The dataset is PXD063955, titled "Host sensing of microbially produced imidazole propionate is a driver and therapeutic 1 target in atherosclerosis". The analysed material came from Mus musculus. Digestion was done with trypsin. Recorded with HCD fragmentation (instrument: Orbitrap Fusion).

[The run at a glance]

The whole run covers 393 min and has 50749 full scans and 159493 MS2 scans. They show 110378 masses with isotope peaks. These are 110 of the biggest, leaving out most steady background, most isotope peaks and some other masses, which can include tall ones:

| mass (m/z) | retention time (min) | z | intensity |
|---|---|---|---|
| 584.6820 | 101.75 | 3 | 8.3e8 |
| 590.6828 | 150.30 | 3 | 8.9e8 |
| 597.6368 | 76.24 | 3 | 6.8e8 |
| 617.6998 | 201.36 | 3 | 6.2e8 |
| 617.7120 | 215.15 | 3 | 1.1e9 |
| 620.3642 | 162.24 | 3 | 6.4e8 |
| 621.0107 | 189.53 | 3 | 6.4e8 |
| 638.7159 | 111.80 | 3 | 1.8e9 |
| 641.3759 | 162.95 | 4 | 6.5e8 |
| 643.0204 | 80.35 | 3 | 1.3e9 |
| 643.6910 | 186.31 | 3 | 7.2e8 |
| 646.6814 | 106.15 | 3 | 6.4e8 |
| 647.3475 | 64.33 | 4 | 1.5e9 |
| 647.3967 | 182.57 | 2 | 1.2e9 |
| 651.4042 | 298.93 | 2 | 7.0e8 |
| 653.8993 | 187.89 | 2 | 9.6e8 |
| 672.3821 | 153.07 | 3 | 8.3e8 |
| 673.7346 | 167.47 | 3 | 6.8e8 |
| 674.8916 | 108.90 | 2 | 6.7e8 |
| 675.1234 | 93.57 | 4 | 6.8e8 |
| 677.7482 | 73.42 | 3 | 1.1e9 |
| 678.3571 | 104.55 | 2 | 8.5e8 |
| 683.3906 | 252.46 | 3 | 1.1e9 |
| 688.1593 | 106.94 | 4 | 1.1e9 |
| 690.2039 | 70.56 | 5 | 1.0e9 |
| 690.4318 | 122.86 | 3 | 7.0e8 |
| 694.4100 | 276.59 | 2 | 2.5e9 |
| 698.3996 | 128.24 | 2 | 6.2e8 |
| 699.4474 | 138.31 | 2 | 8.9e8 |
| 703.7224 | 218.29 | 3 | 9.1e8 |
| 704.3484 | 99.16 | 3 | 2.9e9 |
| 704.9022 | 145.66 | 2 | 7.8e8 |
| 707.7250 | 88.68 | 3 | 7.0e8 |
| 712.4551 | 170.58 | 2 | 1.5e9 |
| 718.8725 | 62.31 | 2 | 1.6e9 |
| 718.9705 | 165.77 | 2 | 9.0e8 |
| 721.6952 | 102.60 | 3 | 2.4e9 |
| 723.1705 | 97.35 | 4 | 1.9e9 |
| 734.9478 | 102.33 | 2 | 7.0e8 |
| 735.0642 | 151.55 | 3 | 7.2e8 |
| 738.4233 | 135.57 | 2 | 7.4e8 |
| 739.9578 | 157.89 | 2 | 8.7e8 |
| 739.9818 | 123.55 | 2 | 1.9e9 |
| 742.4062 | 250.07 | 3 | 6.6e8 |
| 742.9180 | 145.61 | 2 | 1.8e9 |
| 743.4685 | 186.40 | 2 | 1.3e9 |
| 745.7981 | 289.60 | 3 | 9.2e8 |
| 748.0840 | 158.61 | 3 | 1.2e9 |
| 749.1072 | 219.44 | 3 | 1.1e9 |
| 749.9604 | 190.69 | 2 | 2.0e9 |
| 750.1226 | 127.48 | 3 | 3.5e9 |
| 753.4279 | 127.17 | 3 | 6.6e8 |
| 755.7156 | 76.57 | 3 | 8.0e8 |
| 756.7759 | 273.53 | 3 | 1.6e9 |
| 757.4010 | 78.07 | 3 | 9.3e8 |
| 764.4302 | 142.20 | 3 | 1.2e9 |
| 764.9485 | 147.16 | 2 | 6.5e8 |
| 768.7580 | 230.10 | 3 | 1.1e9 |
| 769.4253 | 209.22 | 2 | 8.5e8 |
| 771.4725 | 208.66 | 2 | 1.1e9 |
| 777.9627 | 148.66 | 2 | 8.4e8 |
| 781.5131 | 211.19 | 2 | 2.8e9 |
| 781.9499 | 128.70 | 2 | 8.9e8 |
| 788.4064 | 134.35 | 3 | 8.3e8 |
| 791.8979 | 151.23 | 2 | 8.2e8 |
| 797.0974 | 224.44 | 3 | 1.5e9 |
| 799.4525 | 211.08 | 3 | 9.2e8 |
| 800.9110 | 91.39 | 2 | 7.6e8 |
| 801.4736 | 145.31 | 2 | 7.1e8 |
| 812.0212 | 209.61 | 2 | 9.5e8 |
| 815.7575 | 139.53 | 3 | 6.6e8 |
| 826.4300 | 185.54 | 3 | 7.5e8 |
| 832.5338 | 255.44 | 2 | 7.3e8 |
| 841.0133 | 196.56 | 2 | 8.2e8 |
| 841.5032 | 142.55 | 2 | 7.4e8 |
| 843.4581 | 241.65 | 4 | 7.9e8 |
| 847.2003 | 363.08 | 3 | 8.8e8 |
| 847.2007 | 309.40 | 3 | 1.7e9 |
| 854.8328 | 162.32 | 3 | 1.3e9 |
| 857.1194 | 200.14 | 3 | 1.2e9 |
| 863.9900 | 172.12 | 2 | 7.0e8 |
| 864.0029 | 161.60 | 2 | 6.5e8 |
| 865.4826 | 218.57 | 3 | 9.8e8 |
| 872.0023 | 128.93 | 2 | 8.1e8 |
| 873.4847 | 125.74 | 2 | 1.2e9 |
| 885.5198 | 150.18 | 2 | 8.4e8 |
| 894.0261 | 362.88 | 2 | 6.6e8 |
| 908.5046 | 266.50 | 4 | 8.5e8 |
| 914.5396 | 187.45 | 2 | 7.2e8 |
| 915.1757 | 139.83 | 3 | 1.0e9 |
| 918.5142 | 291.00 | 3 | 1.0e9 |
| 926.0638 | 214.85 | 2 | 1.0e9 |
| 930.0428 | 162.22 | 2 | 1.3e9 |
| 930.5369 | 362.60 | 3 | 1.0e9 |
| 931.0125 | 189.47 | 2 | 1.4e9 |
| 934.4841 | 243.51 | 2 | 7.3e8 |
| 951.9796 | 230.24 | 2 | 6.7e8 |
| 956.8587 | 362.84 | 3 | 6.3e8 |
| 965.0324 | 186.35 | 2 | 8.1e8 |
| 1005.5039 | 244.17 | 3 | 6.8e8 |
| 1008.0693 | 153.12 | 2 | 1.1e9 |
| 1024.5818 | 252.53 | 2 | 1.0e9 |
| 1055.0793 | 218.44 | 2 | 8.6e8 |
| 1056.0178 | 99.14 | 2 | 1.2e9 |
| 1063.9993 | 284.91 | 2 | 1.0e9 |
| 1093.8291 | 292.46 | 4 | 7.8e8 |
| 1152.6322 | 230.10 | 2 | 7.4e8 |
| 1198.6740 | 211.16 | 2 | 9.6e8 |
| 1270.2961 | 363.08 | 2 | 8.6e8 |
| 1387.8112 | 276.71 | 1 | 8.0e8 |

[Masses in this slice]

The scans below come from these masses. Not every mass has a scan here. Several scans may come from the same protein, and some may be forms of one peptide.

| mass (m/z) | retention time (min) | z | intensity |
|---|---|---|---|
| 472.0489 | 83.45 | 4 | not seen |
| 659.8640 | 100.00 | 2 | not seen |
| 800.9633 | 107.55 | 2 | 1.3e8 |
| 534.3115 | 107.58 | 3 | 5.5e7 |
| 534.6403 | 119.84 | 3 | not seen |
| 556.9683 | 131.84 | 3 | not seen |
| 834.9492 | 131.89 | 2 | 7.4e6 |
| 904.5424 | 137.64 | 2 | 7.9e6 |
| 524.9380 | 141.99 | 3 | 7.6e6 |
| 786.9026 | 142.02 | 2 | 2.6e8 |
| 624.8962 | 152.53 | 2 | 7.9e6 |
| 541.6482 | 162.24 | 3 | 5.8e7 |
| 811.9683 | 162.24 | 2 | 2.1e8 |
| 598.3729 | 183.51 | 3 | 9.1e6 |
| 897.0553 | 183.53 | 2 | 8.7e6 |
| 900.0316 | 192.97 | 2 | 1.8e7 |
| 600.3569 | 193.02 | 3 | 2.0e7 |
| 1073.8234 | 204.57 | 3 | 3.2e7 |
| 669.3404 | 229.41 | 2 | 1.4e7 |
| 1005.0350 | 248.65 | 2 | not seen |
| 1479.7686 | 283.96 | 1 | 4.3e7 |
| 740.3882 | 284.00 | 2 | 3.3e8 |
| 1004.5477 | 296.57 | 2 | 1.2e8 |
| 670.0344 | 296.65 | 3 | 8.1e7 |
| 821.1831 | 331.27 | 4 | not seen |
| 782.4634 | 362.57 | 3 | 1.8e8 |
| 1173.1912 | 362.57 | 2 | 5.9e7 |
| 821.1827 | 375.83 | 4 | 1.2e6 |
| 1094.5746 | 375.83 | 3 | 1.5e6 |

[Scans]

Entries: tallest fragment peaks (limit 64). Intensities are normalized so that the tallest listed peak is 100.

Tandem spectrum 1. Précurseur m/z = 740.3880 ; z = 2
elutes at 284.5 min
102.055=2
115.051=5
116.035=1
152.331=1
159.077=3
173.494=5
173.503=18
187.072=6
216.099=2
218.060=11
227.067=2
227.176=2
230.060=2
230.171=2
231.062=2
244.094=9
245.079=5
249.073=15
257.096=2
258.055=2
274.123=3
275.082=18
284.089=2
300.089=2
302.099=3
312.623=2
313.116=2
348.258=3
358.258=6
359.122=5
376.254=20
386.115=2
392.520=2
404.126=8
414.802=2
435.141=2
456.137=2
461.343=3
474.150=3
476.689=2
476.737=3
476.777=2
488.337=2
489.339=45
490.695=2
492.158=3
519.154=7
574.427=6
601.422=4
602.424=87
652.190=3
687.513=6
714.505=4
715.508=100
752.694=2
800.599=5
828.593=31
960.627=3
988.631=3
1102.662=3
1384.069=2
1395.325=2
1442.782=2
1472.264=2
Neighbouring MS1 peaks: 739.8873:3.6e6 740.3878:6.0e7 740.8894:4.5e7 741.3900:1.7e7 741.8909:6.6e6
Peak labels: 249.073 y2, 435.141 y4, 492.158 y5, 652.190 y6, 376.254 b1, 489.339 b2, 602.424 b3, 715.508 b4, 828.593 b5, 988.631 b6, 1102.662 b8, 116.035 y1-H2O, 231.062 y2-H2O, 474.150 y5-H2O, 348.258 a1, 461.343 a2, 574.427 a3, 687.513 a4, 800.599 a5, 960.627 a6, 115.051 int GG, 159.077 int GE-CO, 187.072 int GE, 218.060 int C(+57.02)G, 227.067 int ED-H2O, 227.176 int LL, 244.094 int GGE, 245.079 int ED, 274.123 int LC(+57.02), 275.082 int C(+57.02)GG, 284.089 int GED-H2O, 302.099 int GED, 359.122 int GGED, 404.126 int C(+57.02)GGE, 102.055 E immonium
What it could be:
#1 (+304.21)-ALLLLC(+57.02)GGEDD, 0.99
Protein: Annexin A5 (Anxa5, P48036)

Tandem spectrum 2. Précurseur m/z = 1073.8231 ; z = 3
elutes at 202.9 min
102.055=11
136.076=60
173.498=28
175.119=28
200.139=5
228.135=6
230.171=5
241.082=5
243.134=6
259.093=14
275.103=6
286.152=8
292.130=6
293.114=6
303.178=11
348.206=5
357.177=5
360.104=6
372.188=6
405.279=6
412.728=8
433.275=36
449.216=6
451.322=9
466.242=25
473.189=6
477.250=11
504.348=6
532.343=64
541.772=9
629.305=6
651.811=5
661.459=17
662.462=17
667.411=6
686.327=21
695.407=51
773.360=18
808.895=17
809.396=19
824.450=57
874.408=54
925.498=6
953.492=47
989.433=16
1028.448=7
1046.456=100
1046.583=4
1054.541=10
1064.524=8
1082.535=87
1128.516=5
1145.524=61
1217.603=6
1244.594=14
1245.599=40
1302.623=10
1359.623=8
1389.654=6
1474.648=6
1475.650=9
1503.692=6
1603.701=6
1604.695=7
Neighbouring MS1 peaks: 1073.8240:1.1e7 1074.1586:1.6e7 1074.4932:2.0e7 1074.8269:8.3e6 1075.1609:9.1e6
Peak labels: 175.119 y1, 303.178 y2, 466.242 y3, 629.305 y4, 686.327 y5, 773.360 y6, 874.408 y7, 989.433 y8, 1046.456 y9, 1145.524 y10, 1244.594 y11, 1359.623 y12, 1474.648 y13, 1603.701 y14, 433.275 b1, 532.343 b2, 695.407 b3, 824.450 b4, 953.492 b5, 1082.535 b6, 1245.599 b7, 1302.623 b8, 1389.654 b9, 1503.692 b10, 286.152 y2-NH3, 449.216 y3-NH3, 1028.448 y9-H2O, 1064.524 b6-H2O, 405.279 a1, 504.348 a2, 667.411 a3, 925.498 a5, 1054.541 a6, 1217.603 a7, 200.139 int NL-CO, 228.135 int NL, 241.082 int EE-H2O, 243.134 int LE, 259.093 int EE, 275.103 int YE-H2O, 292.130 int YQ, 293.114 int YE, 357.177 int NLE, 360.104 int EDD, 372.188 int GSNL, 473.189 int LEDD, 102.055 E immonium, 136.076 Y immonium, 1475.650 y13 M+1, 1604.695 y14 M+1
What it could be:
#1 (+304.21)-QVYEEEYGSNLEDDVVGDTSGYYQR, 0.99
Protein: Annexin A5 (Anxa5, P48036)

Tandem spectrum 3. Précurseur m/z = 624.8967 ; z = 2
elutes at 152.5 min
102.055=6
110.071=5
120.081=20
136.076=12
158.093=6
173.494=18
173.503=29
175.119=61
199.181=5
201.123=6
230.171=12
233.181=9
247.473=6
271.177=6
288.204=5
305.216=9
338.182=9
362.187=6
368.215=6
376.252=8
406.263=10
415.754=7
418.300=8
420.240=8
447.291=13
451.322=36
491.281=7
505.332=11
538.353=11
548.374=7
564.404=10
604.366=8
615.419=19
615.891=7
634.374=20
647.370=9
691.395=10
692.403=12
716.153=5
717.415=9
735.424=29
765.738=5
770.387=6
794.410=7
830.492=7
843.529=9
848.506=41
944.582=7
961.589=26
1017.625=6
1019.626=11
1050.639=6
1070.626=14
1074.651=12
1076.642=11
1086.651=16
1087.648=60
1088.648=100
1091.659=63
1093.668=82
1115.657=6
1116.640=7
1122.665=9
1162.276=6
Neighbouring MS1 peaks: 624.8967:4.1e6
Peak labels: 175.119 y1, 288.204 y2, 615.419 y5, 843.529 y7, 406.263 b1, 505.332 b2, 634.374 b3, 735.424 b4, 848.506 b5, 961.589 b6, 158.093 y1-NH3, 271.177 y2-NH3, 717.415 b4-H2O, 830.492 b5-H2O, 615.891 prec-H2O^2+, 102.055 E immonium, 305.216 whole tag
What it could be:
#1 (+304.21)-TVETLLLR, 0.99
Protein: Complex I assembly factor ACAD9, mitochondrial (Acad9, Q8JZN5)

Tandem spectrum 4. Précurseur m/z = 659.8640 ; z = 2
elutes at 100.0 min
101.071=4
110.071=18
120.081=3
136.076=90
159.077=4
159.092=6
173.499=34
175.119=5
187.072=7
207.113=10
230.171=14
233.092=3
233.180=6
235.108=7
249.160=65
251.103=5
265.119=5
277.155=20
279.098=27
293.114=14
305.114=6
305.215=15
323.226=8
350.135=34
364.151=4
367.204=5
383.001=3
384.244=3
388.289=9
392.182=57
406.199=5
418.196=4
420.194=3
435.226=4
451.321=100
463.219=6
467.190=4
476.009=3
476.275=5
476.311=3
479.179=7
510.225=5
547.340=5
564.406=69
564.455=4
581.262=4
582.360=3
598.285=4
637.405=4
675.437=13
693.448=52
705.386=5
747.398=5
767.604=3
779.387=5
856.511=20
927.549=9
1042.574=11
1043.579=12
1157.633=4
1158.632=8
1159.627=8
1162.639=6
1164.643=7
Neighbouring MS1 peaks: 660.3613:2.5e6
Peak labels: 451.321 y1, 564.406 y2, 693.448 y3, 856.511 y4, 927.549 y5, 1042.574 y6, 277.155 b2, 392.182 b3, 463.219 b4, 675.437 y3-H2O, 249.160 a2, 435.226 a4, 159.077 int DA-CO, 187.072 int DA, 207.113 int AY-CO, 235.108 int AY, 251.103 int YD-CO, 265.119 int YE-CO, 279.098 int YD, 293.114 int YE, 350.135 int YDA, 364.151 int AYE, 406.199 int YEL, 479.179 int DAYE, 136.076 Y immonium, 305.215 whole tag, 1043.579 y6 M+1
What it could be:
#1 LYDAYELK(+304.21), 0.99
Protein: Annexin A5 (Anxa5, P48036)

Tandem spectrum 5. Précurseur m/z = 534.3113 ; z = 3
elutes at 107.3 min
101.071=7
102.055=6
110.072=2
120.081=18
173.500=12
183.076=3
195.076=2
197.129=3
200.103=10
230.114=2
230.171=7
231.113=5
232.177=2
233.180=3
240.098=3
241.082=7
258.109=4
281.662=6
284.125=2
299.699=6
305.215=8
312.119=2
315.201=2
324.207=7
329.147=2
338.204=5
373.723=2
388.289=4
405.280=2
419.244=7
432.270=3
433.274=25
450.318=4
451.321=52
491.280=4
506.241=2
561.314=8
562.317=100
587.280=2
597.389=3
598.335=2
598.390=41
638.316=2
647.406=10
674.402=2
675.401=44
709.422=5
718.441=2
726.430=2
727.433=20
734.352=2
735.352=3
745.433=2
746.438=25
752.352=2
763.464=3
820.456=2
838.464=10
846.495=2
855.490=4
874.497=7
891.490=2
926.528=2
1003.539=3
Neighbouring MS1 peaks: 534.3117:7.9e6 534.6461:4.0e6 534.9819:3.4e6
Peak labels: 451.321 y1, 598.390 y2, 299.699 y2^2+, 727.433 y3, 855.490 y4, 926.528 y5, 433.274 b1, 562.317 b2, 675.401 b3, 746.438 b4, 874.497 b5, 1003.539 b6, 709.422 y3-H2O, 838.464 y4-NH3, 419.244 y4-H2O^2+, 405.280 a1, 647.406 a3, 718.441 a4, 200.103 int AQ, 230.114 int QE-CO, 240.098 int QE-H2O, 258.109 int QE, 329.147 int AQE, 101.071 Q immonium, 102.055 E immonium, 120.081 F immonium, 305.215 whole tag
What it could be:
#1 (+304.21)-QEIAQEFK(+304.21), 0.99
Protein: Annexin A5 (Anxa5, P48036)

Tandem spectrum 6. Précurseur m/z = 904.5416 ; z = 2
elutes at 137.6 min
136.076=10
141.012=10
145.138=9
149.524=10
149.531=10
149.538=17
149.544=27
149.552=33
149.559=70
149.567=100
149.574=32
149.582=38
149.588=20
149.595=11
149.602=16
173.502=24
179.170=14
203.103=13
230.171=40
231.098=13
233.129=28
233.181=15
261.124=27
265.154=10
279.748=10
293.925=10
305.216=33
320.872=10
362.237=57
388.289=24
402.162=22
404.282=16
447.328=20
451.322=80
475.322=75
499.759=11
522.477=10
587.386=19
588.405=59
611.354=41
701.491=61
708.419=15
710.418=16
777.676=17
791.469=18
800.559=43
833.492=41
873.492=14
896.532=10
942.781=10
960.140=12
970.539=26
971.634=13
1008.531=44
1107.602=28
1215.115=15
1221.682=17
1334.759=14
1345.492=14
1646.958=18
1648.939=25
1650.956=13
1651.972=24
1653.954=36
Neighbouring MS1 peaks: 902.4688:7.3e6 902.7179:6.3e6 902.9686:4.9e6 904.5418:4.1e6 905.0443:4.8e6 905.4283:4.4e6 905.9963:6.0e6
Peak labels: 451.322 y1, 708.419 y3, 1008.531 y6, 1107.602 y7, 362.237 b1, 475.322 b2, 588.405 b3, 701.491 b4, 800.559 b5, 447.328 a2, 305.216 whole tag
What it could be:
#1 (+304.21)-GIILVGNEEQK(+304.21), 0.99
Protein: Complex I assembly factor ACAD9, mitochondrial (Acad9, Q8JZN5)

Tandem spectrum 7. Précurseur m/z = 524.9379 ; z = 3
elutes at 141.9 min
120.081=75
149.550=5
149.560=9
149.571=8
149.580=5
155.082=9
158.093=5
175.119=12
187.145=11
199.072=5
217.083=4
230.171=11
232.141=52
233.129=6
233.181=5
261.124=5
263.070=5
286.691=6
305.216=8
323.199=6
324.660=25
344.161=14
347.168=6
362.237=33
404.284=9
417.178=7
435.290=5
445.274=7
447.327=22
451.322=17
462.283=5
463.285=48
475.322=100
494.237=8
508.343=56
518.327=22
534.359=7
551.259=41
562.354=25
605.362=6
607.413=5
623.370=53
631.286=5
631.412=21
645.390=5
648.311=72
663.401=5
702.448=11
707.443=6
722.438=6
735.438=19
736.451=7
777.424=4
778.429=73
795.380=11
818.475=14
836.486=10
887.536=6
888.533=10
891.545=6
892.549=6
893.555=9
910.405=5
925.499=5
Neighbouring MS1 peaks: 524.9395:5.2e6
Peak labels: 175.119 y1, 232.141 y2, 347.168 y3, 494.237 y4, 551.259 y5, 648.311 y6, 324.660 y6^2+, 795.380 y7, 910.405 y8, 362.237 b1, 463.285 b2, 562.354 b3, 663.401 b4, 778.429 b5, 925.499 b6, 158.093 y1-NH3, 631.286 y6-NH3, 445.274 b2-H2O, 645.390 b4-H2O, 435.290 a2, 534.359 a3, 155.082 int PG, 199.072 int TD-H2O, 217.083 int TD, 417.178 int DFPG, 120.081 F immonium, 305.216 whole tag
What it could be:
#1 (+304.21)-GTVTDFPGFDGR, 0.99
Protein: Annexin A5 (Anxa5, P48036)
Likely co-fragmented peptide: (+304.21)-VNLAM(+15.99)DVGK(+304.21), 3+, precursor 524.31. Ions: 451.322 y1, 508.343 y2, 518.327 b2, 607.413 y3, 631.412 b3, 702.448 b4, 722.438 y4

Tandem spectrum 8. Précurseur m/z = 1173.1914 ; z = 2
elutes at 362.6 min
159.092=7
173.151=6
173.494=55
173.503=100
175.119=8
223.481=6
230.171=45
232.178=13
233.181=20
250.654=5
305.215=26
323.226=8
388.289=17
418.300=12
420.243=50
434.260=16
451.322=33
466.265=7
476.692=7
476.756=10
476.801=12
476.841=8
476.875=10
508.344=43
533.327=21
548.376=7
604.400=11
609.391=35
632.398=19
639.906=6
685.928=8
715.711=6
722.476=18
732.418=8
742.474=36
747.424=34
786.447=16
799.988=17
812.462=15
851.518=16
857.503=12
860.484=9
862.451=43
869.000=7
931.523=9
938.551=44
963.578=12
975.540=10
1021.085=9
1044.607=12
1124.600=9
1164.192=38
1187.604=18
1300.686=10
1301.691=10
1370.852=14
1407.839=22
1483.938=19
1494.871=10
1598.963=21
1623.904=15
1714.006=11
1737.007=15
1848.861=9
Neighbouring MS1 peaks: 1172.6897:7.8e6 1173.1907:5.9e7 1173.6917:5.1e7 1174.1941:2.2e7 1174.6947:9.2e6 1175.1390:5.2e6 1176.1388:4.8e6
Peak labels: 451.322 y1, 508.344 y2, 609.391 y3, 722.476 y4, 851.518 y5, 938.551 y6, 1370.852 y7, 685.928 y7^2+, 1483.938 y8, 742.474 y8^2+, 1598.963 y9, 799.988 y9^2+, 1714.006 y10, 857.503 y10^2+, 963.578 y12^2+, 420.243 b1, 533.327 b2, 632.398 b3, 747.424 b4, 862.451 b5, 975.540 b6, 1407.839 b7, 1494.871 b8, 1623.904 b9, 812.462 b9^2+, 1737.007 b10, 869.000 b10^2+, 860.484 b10-NH3^2+, 604.400 a3, 1164.192 prec-H2O^2+, 305.215 whole tag
What it could be:
#1 (+304.21)-DLVDDLK(+304.21)SELTGK(+304.21), 0.99
Protein: Annexin A5 (Anxa5, P48036)
Likely co-fragmented peptide: (+304.21)-EANLQALIATGGDINAAIER, 2+, precursor 1172.64. Ions: 175.119 y1, 732.418 b4, 786.447 y7, 931.523 b6, 1044.607 b7, 1187.604 y12, 1300.686 y13

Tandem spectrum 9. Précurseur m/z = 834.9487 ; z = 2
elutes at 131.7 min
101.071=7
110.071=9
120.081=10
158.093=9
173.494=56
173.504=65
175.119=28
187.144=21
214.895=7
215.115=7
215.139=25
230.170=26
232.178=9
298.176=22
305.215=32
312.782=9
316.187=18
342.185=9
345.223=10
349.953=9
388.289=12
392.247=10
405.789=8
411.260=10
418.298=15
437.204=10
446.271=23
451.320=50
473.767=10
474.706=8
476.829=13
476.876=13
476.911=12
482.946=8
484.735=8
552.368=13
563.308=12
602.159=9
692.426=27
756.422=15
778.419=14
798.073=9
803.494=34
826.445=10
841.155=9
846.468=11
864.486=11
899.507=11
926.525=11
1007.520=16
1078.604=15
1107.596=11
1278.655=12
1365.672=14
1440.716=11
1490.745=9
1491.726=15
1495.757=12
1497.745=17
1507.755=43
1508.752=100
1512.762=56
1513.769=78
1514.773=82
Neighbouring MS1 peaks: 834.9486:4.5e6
Peak labels: 175.119 y1, 345.223 y3, 446.271 y4, 1007.520 y9, 392.247 b1, 563.308 b3, 864.486 b6, 158.093 y1-NH3, 215.115 y2-NH3, 846.468 b6-H2O, 826.445 prec-NH3^2+, 305.215 whole tag
What it could be:
#1 (+304.21)-SGNVTTVMETIGR, 0.90
Protein: Complex I assembly factor ACAD9, mitochondrial (Acad9, Q8JZN5)

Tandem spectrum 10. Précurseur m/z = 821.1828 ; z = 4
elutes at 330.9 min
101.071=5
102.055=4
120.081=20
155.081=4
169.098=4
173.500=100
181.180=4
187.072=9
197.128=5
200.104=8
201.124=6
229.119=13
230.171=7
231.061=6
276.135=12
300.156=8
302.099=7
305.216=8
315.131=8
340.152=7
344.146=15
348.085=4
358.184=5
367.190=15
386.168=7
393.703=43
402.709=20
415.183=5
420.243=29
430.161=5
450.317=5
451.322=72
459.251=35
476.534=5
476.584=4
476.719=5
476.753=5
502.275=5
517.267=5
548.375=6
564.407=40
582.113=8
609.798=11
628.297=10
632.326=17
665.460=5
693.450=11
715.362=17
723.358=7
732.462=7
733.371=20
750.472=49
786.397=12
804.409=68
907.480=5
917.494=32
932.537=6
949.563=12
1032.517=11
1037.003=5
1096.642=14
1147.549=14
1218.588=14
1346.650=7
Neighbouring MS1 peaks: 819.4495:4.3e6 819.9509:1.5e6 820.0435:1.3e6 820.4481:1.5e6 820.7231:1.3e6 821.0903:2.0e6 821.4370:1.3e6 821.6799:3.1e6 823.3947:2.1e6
Peak labels: 451.322 y1, 564.407 y2, 693.450 y3, 750.472 y4, 949.563 y6, 1096.642 y7, 420.243 b1, 632.326 b3, 733.371 b4, 804.409 b5, 917.494 b6, 1032.517 b7, 1147.549 b8, 1218.588 b9, 1346.650 b10, 732.462 y4-H2O, 932.537 y6-NH3, 715.362 b4-H2O, 786.397 b5-H2O, 187.072 int DA, 200.104 int AQ, 201.124 int ID-CO, 229.119 int ID, 231.061 int DD, 276.135 int FQ, 300.156 int AID, 302.099 int DDA, 315.131 int DAQ, 344.146 int IDD, 386.168 int DAQA, 415.183 int AIDD, 430.161 int DDAQ, 101.071 Q immonium, 102.055 E immonium, 120.081 F immonium, 305.216 whole tag
What it could be:
#1 (+304.21)-DPDTAIDDAQVELDAQALFQAGELK(+304.21), 0.99
Protein: Annexin A5 (Anxa5, P48036)

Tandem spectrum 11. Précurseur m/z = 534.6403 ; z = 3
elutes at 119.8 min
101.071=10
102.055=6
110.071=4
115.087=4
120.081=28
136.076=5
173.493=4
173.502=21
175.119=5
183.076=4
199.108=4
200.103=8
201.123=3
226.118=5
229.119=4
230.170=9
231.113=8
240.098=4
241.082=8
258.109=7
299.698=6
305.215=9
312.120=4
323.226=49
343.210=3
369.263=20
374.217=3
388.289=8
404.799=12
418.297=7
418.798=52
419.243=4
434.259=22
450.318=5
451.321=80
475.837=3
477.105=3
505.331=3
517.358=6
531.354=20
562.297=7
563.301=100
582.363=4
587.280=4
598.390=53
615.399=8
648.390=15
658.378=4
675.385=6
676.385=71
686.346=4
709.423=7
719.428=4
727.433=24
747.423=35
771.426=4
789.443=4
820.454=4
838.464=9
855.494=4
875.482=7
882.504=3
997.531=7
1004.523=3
Relative to scan 5, the neutral mass is about 0.99 Da heavier. Shared peaks include scan 5's y1, y2, y2^2+, y3 and y4. Shifted by that mass: that scan's b1 to 434.259, b2 to 563.301, b3 to 676.385, b4 to 747.423, b5 to 875.482.
Peak labels: 451.321 y1, 598.390 y2, 299.698 y2^2+, 727.433 y3, 855.494 y4, 434.259 b1, 563.301 b2, 676.385 b3, 747.423 b4, 875.482 b5, 1004.523 b6, 709.423 y3-H2O, 838.464 y4-NH3, 419.243 y4-H2O^2+, 658.378 b3-H2O, 648.390 a3, 719.428 a4, 200.103 int AQ, 240.098 int QE-H2O, 258.109 int QE, 101.071 Q immonium, 102.055 E immonium, 120.081 F immonium, 305.215 whole tag
What it could be:
#1 (+304.21)-Q(+0.98)EIAQEFK(+304.21), 0.99
Protein: Annexin A5 (Anxa5, P48036)

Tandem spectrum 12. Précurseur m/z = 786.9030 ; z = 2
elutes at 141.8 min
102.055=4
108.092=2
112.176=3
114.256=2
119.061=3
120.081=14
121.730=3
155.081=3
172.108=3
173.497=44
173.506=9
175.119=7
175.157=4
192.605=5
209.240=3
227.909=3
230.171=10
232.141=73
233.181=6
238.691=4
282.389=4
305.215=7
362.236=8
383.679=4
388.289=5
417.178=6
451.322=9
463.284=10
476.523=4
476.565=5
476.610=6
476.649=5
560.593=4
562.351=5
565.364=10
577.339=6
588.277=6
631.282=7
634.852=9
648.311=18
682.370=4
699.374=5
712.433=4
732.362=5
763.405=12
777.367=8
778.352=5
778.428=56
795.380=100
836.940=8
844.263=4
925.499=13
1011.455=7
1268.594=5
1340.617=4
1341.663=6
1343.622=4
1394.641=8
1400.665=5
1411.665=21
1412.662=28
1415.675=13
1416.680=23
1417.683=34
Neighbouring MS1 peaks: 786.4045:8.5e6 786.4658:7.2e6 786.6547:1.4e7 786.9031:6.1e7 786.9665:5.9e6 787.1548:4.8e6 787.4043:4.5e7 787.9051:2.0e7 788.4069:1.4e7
Same neutral mass as scan 7, in a different charge state and at about the same time. The peaks in common include that scan's b2, b3, b5, b6, y1, y2, y6 and y7.
Peak labels: 175.119 y1, 232.141 y2, 648.311 y6, 795.380 y7, 1011.455 y9, 362.236 b1, 463.284 b2, 562.351 b3, 778.428 b5, 925.499 b6, 1341.663 b10, 631.282 y6-NH3, 777.367 y7-H2O, 778.352 y7-NH3, 155.081 int PG, 417.178 int DFPG, 120.081 F immonium, 305.215 whole tag
What it could be:
#1 (+304.21)-GTVTDFPGFDGR, 0.99
Protein: Annexin A5 (Anxa5, P48036)

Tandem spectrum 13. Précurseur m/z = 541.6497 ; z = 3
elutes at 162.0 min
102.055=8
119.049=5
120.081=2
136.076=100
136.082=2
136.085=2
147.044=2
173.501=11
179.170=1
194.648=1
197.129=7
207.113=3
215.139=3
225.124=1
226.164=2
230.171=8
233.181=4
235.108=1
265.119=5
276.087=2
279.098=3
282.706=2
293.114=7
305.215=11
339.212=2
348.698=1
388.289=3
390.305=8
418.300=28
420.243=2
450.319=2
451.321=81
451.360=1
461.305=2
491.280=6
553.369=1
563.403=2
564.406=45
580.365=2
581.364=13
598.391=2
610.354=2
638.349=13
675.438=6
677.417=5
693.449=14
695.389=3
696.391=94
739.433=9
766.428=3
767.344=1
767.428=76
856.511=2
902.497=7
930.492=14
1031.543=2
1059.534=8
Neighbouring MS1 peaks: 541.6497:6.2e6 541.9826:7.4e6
Against scan 4, this peptide measures about 304.21 Da heavier. The peaks in common include scan 4's y1, y2, y3 and y4. Shifted by that mass: that scan's b2 to 581.364, b3 to 696.391, b4 to 767.428.
Peak labels: 451.321 y1, 226.164 y1^2+, 564.406 y2, 282.706 y2^2+, 693.449 y3, 856.511 y4, 418.300 b1, 581.364 b2, 696.391 b3, 767.428 b4, 930.492 b5, 1059.534 b6, 675.438 y3-H2O, 420.243 y4-NH3^2+, 390.305 a1, 553.369 a2, 739.433 a4, 902.497 a5, 1031.543 a6, 207.113 int AY-CO, 235.108 int AY, 265.119 int YE-CO, 279.098 int YD, 293.114 int YE, 102.055 E immonium, 136.076 Y immonium, 305.215 whole tag
What it could be:
#1 (+304.21)-LYDAYELK(+304.21), 0.99
Protein: Annexin A5 (Anxa5, P48036)

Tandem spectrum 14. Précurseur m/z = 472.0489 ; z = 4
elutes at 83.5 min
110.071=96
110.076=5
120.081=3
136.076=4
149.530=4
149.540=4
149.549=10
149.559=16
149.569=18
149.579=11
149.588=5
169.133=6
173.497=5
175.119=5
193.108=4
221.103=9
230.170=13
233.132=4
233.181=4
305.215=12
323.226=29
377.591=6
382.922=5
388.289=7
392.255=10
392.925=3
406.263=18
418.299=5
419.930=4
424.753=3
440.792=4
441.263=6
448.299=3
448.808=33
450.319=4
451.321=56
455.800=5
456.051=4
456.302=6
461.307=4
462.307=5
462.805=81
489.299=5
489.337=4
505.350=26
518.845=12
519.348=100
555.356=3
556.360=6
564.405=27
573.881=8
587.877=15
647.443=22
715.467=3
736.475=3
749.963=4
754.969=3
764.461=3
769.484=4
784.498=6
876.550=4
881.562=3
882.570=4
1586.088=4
Peak labels: -
What it could be: not identified

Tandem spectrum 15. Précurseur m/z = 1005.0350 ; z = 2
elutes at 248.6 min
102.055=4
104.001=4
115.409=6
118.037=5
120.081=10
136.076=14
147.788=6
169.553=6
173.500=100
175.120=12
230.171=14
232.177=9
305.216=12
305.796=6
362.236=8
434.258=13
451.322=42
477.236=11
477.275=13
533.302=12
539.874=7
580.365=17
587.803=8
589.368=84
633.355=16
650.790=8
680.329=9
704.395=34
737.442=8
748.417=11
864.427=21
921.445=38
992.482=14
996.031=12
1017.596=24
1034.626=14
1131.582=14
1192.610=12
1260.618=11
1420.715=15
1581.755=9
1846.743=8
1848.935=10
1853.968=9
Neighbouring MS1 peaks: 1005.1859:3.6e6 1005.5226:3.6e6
Peak labels: 175.120 y1, 589.368 y5, 704.395 y6, 1017.596 y9, 362.236 b1, 748.417 b5, 992.482 b7, 1192.610 b9, 1420.715 b11, 996.031 prec-H2O^2+, 102.055 E immonium, 305.216 whole tag
What it could be:
#1 (+304.21)-GLGTDEDSILN(+0.98)LLTSR, 0.85
#2 anything else, 0.15
Protein: Annexin A5 (Anxa5, P48036)

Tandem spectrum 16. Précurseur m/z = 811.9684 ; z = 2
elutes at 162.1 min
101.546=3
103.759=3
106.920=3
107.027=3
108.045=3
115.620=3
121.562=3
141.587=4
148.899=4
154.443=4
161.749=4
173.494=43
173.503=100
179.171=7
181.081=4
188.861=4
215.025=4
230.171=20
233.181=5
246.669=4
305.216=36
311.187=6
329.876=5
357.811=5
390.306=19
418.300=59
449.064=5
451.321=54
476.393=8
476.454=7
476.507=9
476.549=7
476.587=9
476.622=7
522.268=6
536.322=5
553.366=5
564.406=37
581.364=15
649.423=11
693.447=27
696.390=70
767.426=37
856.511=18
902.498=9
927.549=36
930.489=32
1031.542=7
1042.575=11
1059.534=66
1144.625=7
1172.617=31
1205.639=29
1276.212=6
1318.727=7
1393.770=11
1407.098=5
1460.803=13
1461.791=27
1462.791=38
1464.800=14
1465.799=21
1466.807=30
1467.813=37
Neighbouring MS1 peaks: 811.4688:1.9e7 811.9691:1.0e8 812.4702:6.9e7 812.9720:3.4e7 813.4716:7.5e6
The same neutral mass as scan 13, in a different charge state and at about the same time. Shared peaks include scan 13's b3, b4, b5, b6, y1, y2, y3 and y4.
Peak labels: 451.321 y1, 564.406 y2, 693.447 y3, 856.511 y4, 927.549 y5, 1042.575 y6, 1205.639 y7, 418.300 b1, 581.364 b2, 696.390 b3, 767.426 b4, 930.489 b5, 1059.534 b6, 1172.617 b7, 390.306 a1, 553.366 a2, 902.498 a5, 1031.542 a6, 1144.625 a7, 305.216 whole tag
What it could be:
#1 (+304.21)-LYDAYELK(+304.21), 0.99
Protein: Annexin A5 (Anxa5, P48036)

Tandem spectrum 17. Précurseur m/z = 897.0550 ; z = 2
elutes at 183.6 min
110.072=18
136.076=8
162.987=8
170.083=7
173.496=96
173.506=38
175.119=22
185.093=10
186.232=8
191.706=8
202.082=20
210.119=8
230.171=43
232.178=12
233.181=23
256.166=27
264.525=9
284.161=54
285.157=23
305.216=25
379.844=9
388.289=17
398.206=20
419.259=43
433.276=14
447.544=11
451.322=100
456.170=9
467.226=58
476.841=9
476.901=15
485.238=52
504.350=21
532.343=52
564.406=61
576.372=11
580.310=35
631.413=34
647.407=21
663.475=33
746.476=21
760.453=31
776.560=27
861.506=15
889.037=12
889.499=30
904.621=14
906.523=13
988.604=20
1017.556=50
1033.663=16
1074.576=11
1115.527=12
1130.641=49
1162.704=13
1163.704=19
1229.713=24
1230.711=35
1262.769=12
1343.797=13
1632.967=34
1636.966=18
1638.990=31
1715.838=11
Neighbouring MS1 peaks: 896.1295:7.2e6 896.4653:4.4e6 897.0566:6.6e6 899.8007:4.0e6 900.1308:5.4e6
Peak labels: 451.322 y1, 564.406 y2, 663.475 y3, 776.560 y4, 904.621 y5, 1033.663 y6, 1162.704 y7, 419.259 b1, 532.343 b2, 631.413 b3, 760.453 b4, 889.499 b5, 1017.556 b6, 1130.641 b7, 1229.713 b8, 504.350 a2, 861.506 a5, 305.216 whole tag, 1230.711 b8 M+1
What it could be:
#1 (+304.21)-NIVEEQLVLK(+304.21), 0.99
Protein: Complex I assembly factor ACAD9, mitochondrial (Acad9, Q8JZN5)

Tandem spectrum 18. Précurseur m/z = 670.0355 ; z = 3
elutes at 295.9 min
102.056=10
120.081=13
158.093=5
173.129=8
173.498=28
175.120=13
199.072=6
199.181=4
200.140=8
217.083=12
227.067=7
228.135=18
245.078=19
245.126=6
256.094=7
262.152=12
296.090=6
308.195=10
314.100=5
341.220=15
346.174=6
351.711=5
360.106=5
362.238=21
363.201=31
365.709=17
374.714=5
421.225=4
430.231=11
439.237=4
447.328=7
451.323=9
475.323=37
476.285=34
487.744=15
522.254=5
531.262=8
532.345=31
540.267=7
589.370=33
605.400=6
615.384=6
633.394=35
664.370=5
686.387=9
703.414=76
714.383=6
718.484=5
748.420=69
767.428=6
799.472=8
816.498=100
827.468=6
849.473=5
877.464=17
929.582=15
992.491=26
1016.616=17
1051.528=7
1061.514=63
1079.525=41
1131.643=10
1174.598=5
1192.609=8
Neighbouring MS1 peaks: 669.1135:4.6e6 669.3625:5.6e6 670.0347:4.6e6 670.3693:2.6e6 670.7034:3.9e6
Relative to scan 15, the neutral mass is about 0.97 Da lighter. Shared peaks include that scan's b1, b5, b7, b9, y1 and y5. Shifted by that mass: scan 15's y6 to 703.414, y9 to 1016.616.
Peak labels: 175.120 y1, 262.152 y2, 363.201 y3, 476.285 y4, 589.370 y5, 703.414 y6, 816.498 y7, 929.582 y8, 1016.616 y9, 1131.643 y10, 362.238 b1, 475.323 b2, 532.345 b3, 633.394 b4, 748.420 b5, 877.464 b6, 992.491 b7, 1079.525 b8, 1192.609 b9, 158.093 y1-NH3, 245.126 y2-NH3, 346.174 y3-NH3, 686.387 y6-NH3, 799.472 y7-NH3, 615.384 b4-H2O, 1061.514 b8-H2O, 1174.598 b9-H2O, 447.328 a2, 605.400 a4, 849.473 a6, 1051.528 a8, 199.072 int TD-H2O, 200.140 int LN-CO, 217.083 int TD, 227.067 int DE-H2O, 228.135 int LN, 245.078 int DE, 341.220 int ILN, 360.106 int DED, 102.056 E immonium
What it could be:
#1 (+304.21)-GLGTDEDSILNLLTSR, 0.99
Protein: Annexin A5 (Anxa5, P48036)

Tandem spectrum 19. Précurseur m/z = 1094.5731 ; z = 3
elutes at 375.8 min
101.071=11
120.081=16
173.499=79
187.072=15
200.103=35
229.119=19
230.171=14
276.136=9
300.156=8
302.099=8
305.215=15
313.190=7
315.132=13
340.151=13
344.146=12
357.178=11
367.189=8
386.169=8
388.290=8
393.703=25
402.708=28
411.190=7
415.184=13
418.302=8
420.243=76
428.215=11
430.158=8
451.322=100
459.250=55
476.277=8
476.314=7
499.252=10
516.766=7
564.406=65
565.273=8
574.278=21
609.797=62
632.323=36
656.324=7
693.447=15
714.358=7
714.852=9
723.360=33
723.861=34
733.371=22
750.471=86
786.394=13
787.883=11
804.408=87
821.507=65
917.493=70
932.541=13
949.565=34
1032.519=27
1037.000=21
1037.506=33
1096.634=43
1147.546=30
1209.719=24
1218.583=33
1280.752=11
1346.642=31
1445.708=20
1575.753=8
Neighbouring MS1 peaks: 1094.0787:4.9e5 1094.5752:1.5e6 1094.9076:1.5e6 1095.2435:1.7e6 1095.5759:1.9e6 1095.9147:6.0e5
Same neutral mass as scan 10, in a different charge state, but 45 min later. The peaks in common include scan 10's b9, b10, y1, y2, y3, y4, y6 and y7.
Peak labels: 451.322 y1, 564.406 y2, 693.447 y3, 750.471 y4, 821.507 y5, 949.565 y6, 1096.634 y7, 1209.719 y8, 1280.752 y9, 420.243 b1, 632.323 b3, 733.371 b4, 804.408 b5, 917.493 b6, 1032.519 b7, 1147.546 b8, 1218.583 b9, 1346.642 b10, 1445.708 b11, 932.541 y6-NH3, 786.394 b5-H2O, 187.072 int DA, 200.103 int AQ, 229.119 int ID, 276.136 int FQ, 300.156 int AID, 302.099 int DDA, 313.190 int QAL, 315.132 int DAQ, 344.146 int IDD, 357.178 int QVE, 386.169 int DAQA, 415.184 int AIDD, 428.215 int AQVE, 430.158 int DDAQ, 101.071 Q immonium, 120.081 F immonium, 305.215 whole tag
What it could be:
#1 (+304.21)-DPDTAIDDAQVELDAQALFQAGELK(+304.21), 0.99
Protein: Annexin A5 (Anxa5, P48036)

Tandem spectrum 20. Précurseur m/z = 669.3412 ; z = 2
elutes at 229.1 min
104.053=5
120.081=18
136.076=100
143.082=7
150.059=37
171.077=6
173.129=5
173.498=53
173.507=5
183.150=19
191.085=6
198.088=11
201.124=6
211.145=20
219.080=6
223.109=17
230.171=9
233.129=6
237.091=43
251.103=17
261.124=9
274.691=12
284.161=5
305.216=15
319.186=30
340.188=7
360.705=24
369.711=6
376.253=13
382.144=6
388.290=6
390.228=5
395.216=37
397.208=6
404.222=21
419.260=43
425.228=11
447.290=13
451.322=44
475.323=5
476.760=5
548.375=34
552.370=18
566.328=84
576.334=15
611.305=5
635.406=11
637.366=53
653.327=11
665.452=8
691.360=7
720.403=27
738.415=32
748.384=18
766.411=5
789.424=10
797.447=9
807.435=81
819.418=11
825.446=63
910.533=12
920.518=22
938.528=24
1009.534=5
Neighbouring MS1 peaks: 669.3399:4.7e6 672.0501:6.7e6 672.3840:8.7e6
Peak labels: 150.059 y1, 237.091 y2, 419.260 b1, 566.328 b2, 637.366 b3, 738.415 b4, 825.446 b5, 938.528 b6, 219.080 y2-H2O, 382.144 y3-H2O, 720.403 b4-H2O, 807.435 b5-H2O, 920.518 b6-H2O, 797.447 a5, 910.533 a6, 173.129 int SL-CO, 201.124 int SL, 223.109 int YS-CO, 251.103 int YS, 104.053 M immonium, 120.081 F immonium, 136.076 Y immonium, 305.216 whole tag
What it could be:
#1 (+304.21)-NFATSLYSM, 0.99
Protein: Annexin A5 (Anxa5, P48036)

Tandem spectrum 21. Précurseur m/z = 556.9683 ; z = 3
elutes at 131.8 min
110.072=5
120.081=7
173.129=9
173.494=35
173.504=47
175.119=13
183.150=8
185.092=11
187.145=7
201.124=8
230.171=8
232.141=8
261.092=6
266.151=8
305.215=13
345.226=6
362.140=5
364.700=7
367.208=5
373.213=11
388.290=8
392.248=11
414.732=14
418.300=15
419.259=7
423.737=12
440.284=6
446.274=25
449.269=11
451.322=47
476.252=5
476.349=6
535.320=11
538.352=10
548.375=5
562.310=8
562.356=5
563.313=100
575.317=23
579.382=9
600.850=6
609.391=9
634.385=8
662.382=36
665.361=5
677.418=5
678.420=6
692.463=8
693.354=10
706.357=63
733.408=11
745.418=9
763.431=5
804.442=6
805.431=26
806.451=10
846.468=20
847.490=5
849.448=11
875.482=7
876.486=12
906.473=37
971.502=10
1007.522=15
Same neutral mass as scan 9, in a different charge state and at about the same time. The peaks in common include that scan's b1, b3, y1, y3, y4 and y9.
Peak labels: 175.119 y1, 232.141 y2, 345.226 y3, 446.274 y4, 575.317 y5, 706.357 y6, 805.431 y7, 906.473 y8, 1007.522 y9, 392.248 b1, 449.269 b2, 563.313 b3, 662.382 b4, 763.431 b5, 745.418 b5-H2O, 846.468 b6-H2O, 535.320 a3, 634.385 a4, 173.129 int VT-CO, 201.124 int VT, 261.092 int ME, 362.140 int MET, 305.215 whole tag
What it could be:
#1 (+304.21)-SGNVTTVMETIGR, 0.99
Protein: Complex I assembly factor ACAD9, mitochondrial (Acad9, Q8JZN5)

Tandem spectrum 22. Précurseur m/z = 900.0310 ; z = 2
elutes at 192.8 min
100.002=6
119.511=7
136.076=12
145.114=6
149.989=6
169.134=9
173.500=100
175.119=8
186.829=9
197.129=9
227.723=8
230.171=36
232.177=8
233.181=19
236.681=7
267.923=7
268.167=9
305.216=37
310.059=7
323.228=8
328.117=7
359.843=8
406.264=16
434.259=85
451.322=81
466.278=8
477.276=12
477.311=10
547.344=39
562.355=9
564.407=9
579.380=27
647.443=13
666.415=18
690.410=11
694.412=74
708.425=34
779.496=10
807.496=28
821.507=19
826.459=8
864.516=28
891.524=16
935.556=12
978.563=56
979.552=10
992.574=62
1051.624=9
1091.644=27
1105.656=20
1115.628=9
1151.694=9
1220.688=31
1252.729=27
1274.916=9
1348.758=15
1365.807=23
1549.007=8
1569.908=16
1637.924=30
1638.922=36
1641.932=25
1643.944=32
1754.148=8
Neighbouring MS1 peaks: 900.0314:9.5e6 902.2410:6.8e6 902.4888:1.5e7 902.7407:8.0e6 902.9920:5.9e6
Peak labels: 451.322 y1, 579.380 y2, 708.425 y3, 821.507 y4, 935.556 y5, 992.574 y6, 1105.656 y7, 1252.729 y8, 1365.807 y9, 434.259 b1, 547.344 b2, 694.412 b3, 807.496 b4, 864.516 b5, 978.563 b6, 1091.644 b7, 1220.688 b8, 1348.758 b9, 562.355 y2-NH3, 690.410 y3-H2O, 406.264 a1, 666.415 a3, 779.496 a4, 891.524 prec-NH3^2+, 305.216 whole tag
What it could be:
#1 (+304.21)-ELFLGNIEQK(+304.21), 0.99
Protein: Complex I assembly factor ACAD9, mitochondrial (Acad9, Q8JZN5)

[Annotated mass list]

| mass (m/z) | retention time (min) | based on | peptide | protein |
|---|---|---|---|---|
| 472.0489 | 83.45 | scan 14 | no label | - |
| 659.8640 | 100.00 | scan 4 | LYDAYELK(+304.21) | Anxa5 |
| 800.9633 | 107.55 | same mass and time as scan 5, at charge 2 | (+304.21)-QEIAQEFK(+304.21) | Anxa5 |
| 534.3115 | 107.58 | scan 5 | (+304.21)-QEIAQEFK(+304.21) | Anxa5 |
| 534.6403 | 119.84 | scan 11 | (+304.21)-Q(+0.98)EIAQEFK(+304.21) | Anxa5 |
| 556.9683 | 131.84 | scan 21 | (+304.21)-SGNVTTVMETIGR | Acad9 |
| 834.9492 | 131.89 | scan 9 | (+304.21)-SGNVTTVMETIGR | Acad9 |
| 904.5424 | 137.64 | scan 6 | (+304.21)-GIILVGNEEQK(+304.21) | Acad9 |
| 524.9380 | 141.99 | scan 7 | (+304.21)-GTVTDFPGFDGR | Anxa5 |
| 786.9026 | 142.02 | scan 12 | (+304.21)-GTVTDFPGFDGR | Anxa5 |
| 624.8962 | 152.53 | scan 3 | (+304.21)-TVETLLLR | Acad9 |
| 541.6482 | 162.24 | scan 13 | (+304.21)-LYDAYELK(+304.21) | Anxa5 |
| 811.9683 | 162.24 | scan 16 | (+304.21)-LYDAYELK(+304.21) | Anxa5 |
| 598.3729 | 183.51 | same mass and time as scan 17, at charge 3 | (+304.21)-NIVEEQLVLK(+304.21) | Acad9 |
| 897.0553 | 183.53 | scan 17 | (+304.21)-NIVEEQLVLK(+304.21) | Acad9 |
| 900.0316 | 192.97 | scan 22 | (+304.21)-ELFLGNIEQK(+304.21) | Acad9 |
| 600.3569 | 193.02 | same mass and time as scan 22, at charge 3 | (+304.21)-ELFLGNIEQK(+304.21) | Acad9 |
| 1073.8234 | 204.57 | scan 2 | (+304.21)-QVYEEEYGSNLEDDVVGDTSGYYQR | Anxa5 |
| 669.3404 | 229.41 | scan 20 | (+304.21)-NFATSLYSM | Anxa5 |
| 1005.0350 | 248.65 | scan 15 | (+304.21)-GLGTDEDSILN(+0.98)LLTSR | Anxa5 |
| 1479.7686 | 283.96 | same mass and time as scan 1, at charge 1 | (+304.21)-ALLLLC(+57.02)GGEDD | Anxa5 |
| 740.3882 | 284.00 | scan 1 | (+304.21)-ALLLLC(+57.02)GGEDD | Anxa5 |
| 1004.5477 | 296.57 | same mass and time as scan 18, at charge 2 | (+304.21)-GLGTDEDSILNLLTSR | Anxa5 |
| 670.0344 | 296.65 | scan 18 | (+304.21)-GLGTDEDSILNLLTSR | Anxa5 |
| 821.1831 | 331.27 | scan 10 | (+304.21)-DPDTAIDDAQVELDAQALFQAGELK(+304.21) | Anxa5 |
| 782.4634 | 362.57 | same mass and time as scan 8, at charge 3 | (+304.21)-DLVDDLK(+304.21)SELTGK(+304.21) | Anxa5 |
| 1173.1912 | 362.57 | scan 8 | (+304.21)-DLVDDLK(+304.21)SELTGK(+304.21) | Anxa5 |
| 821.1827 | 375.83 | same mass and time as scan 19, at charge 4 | (+304.21)-DPDTAIDDAQVELDAQALFQAGELK(+304.21) | Anxa5 |
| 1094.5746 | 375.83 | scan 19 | (+304.21)-DPDTAIDDAQVELDAQALFQAGELK(+304.21) | Anxa5 |

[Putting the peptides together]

- Scans 1, 2, 4, 5, 7, 8, 10, 11, 12, 13, 15, 16, 18, 19 and 20: 9 peptides of Annexin A5 (Anxa5, P48036). These scans cover residues 5-16, 28-43, 49-56, 62-74, 88-95, 125-149, 160-184, 289-297 and 309-319 of its 319 residues.
- Scans 3, 6, 9, 17, 21 and 22: 5 peptides of Complex I assembly factor ACAD9, mitochondrial (Acad9, Q8JZN5). These scans cover residues 46-55, 156-166, 461-473, 515-522 and 526-535 of its 625 residues.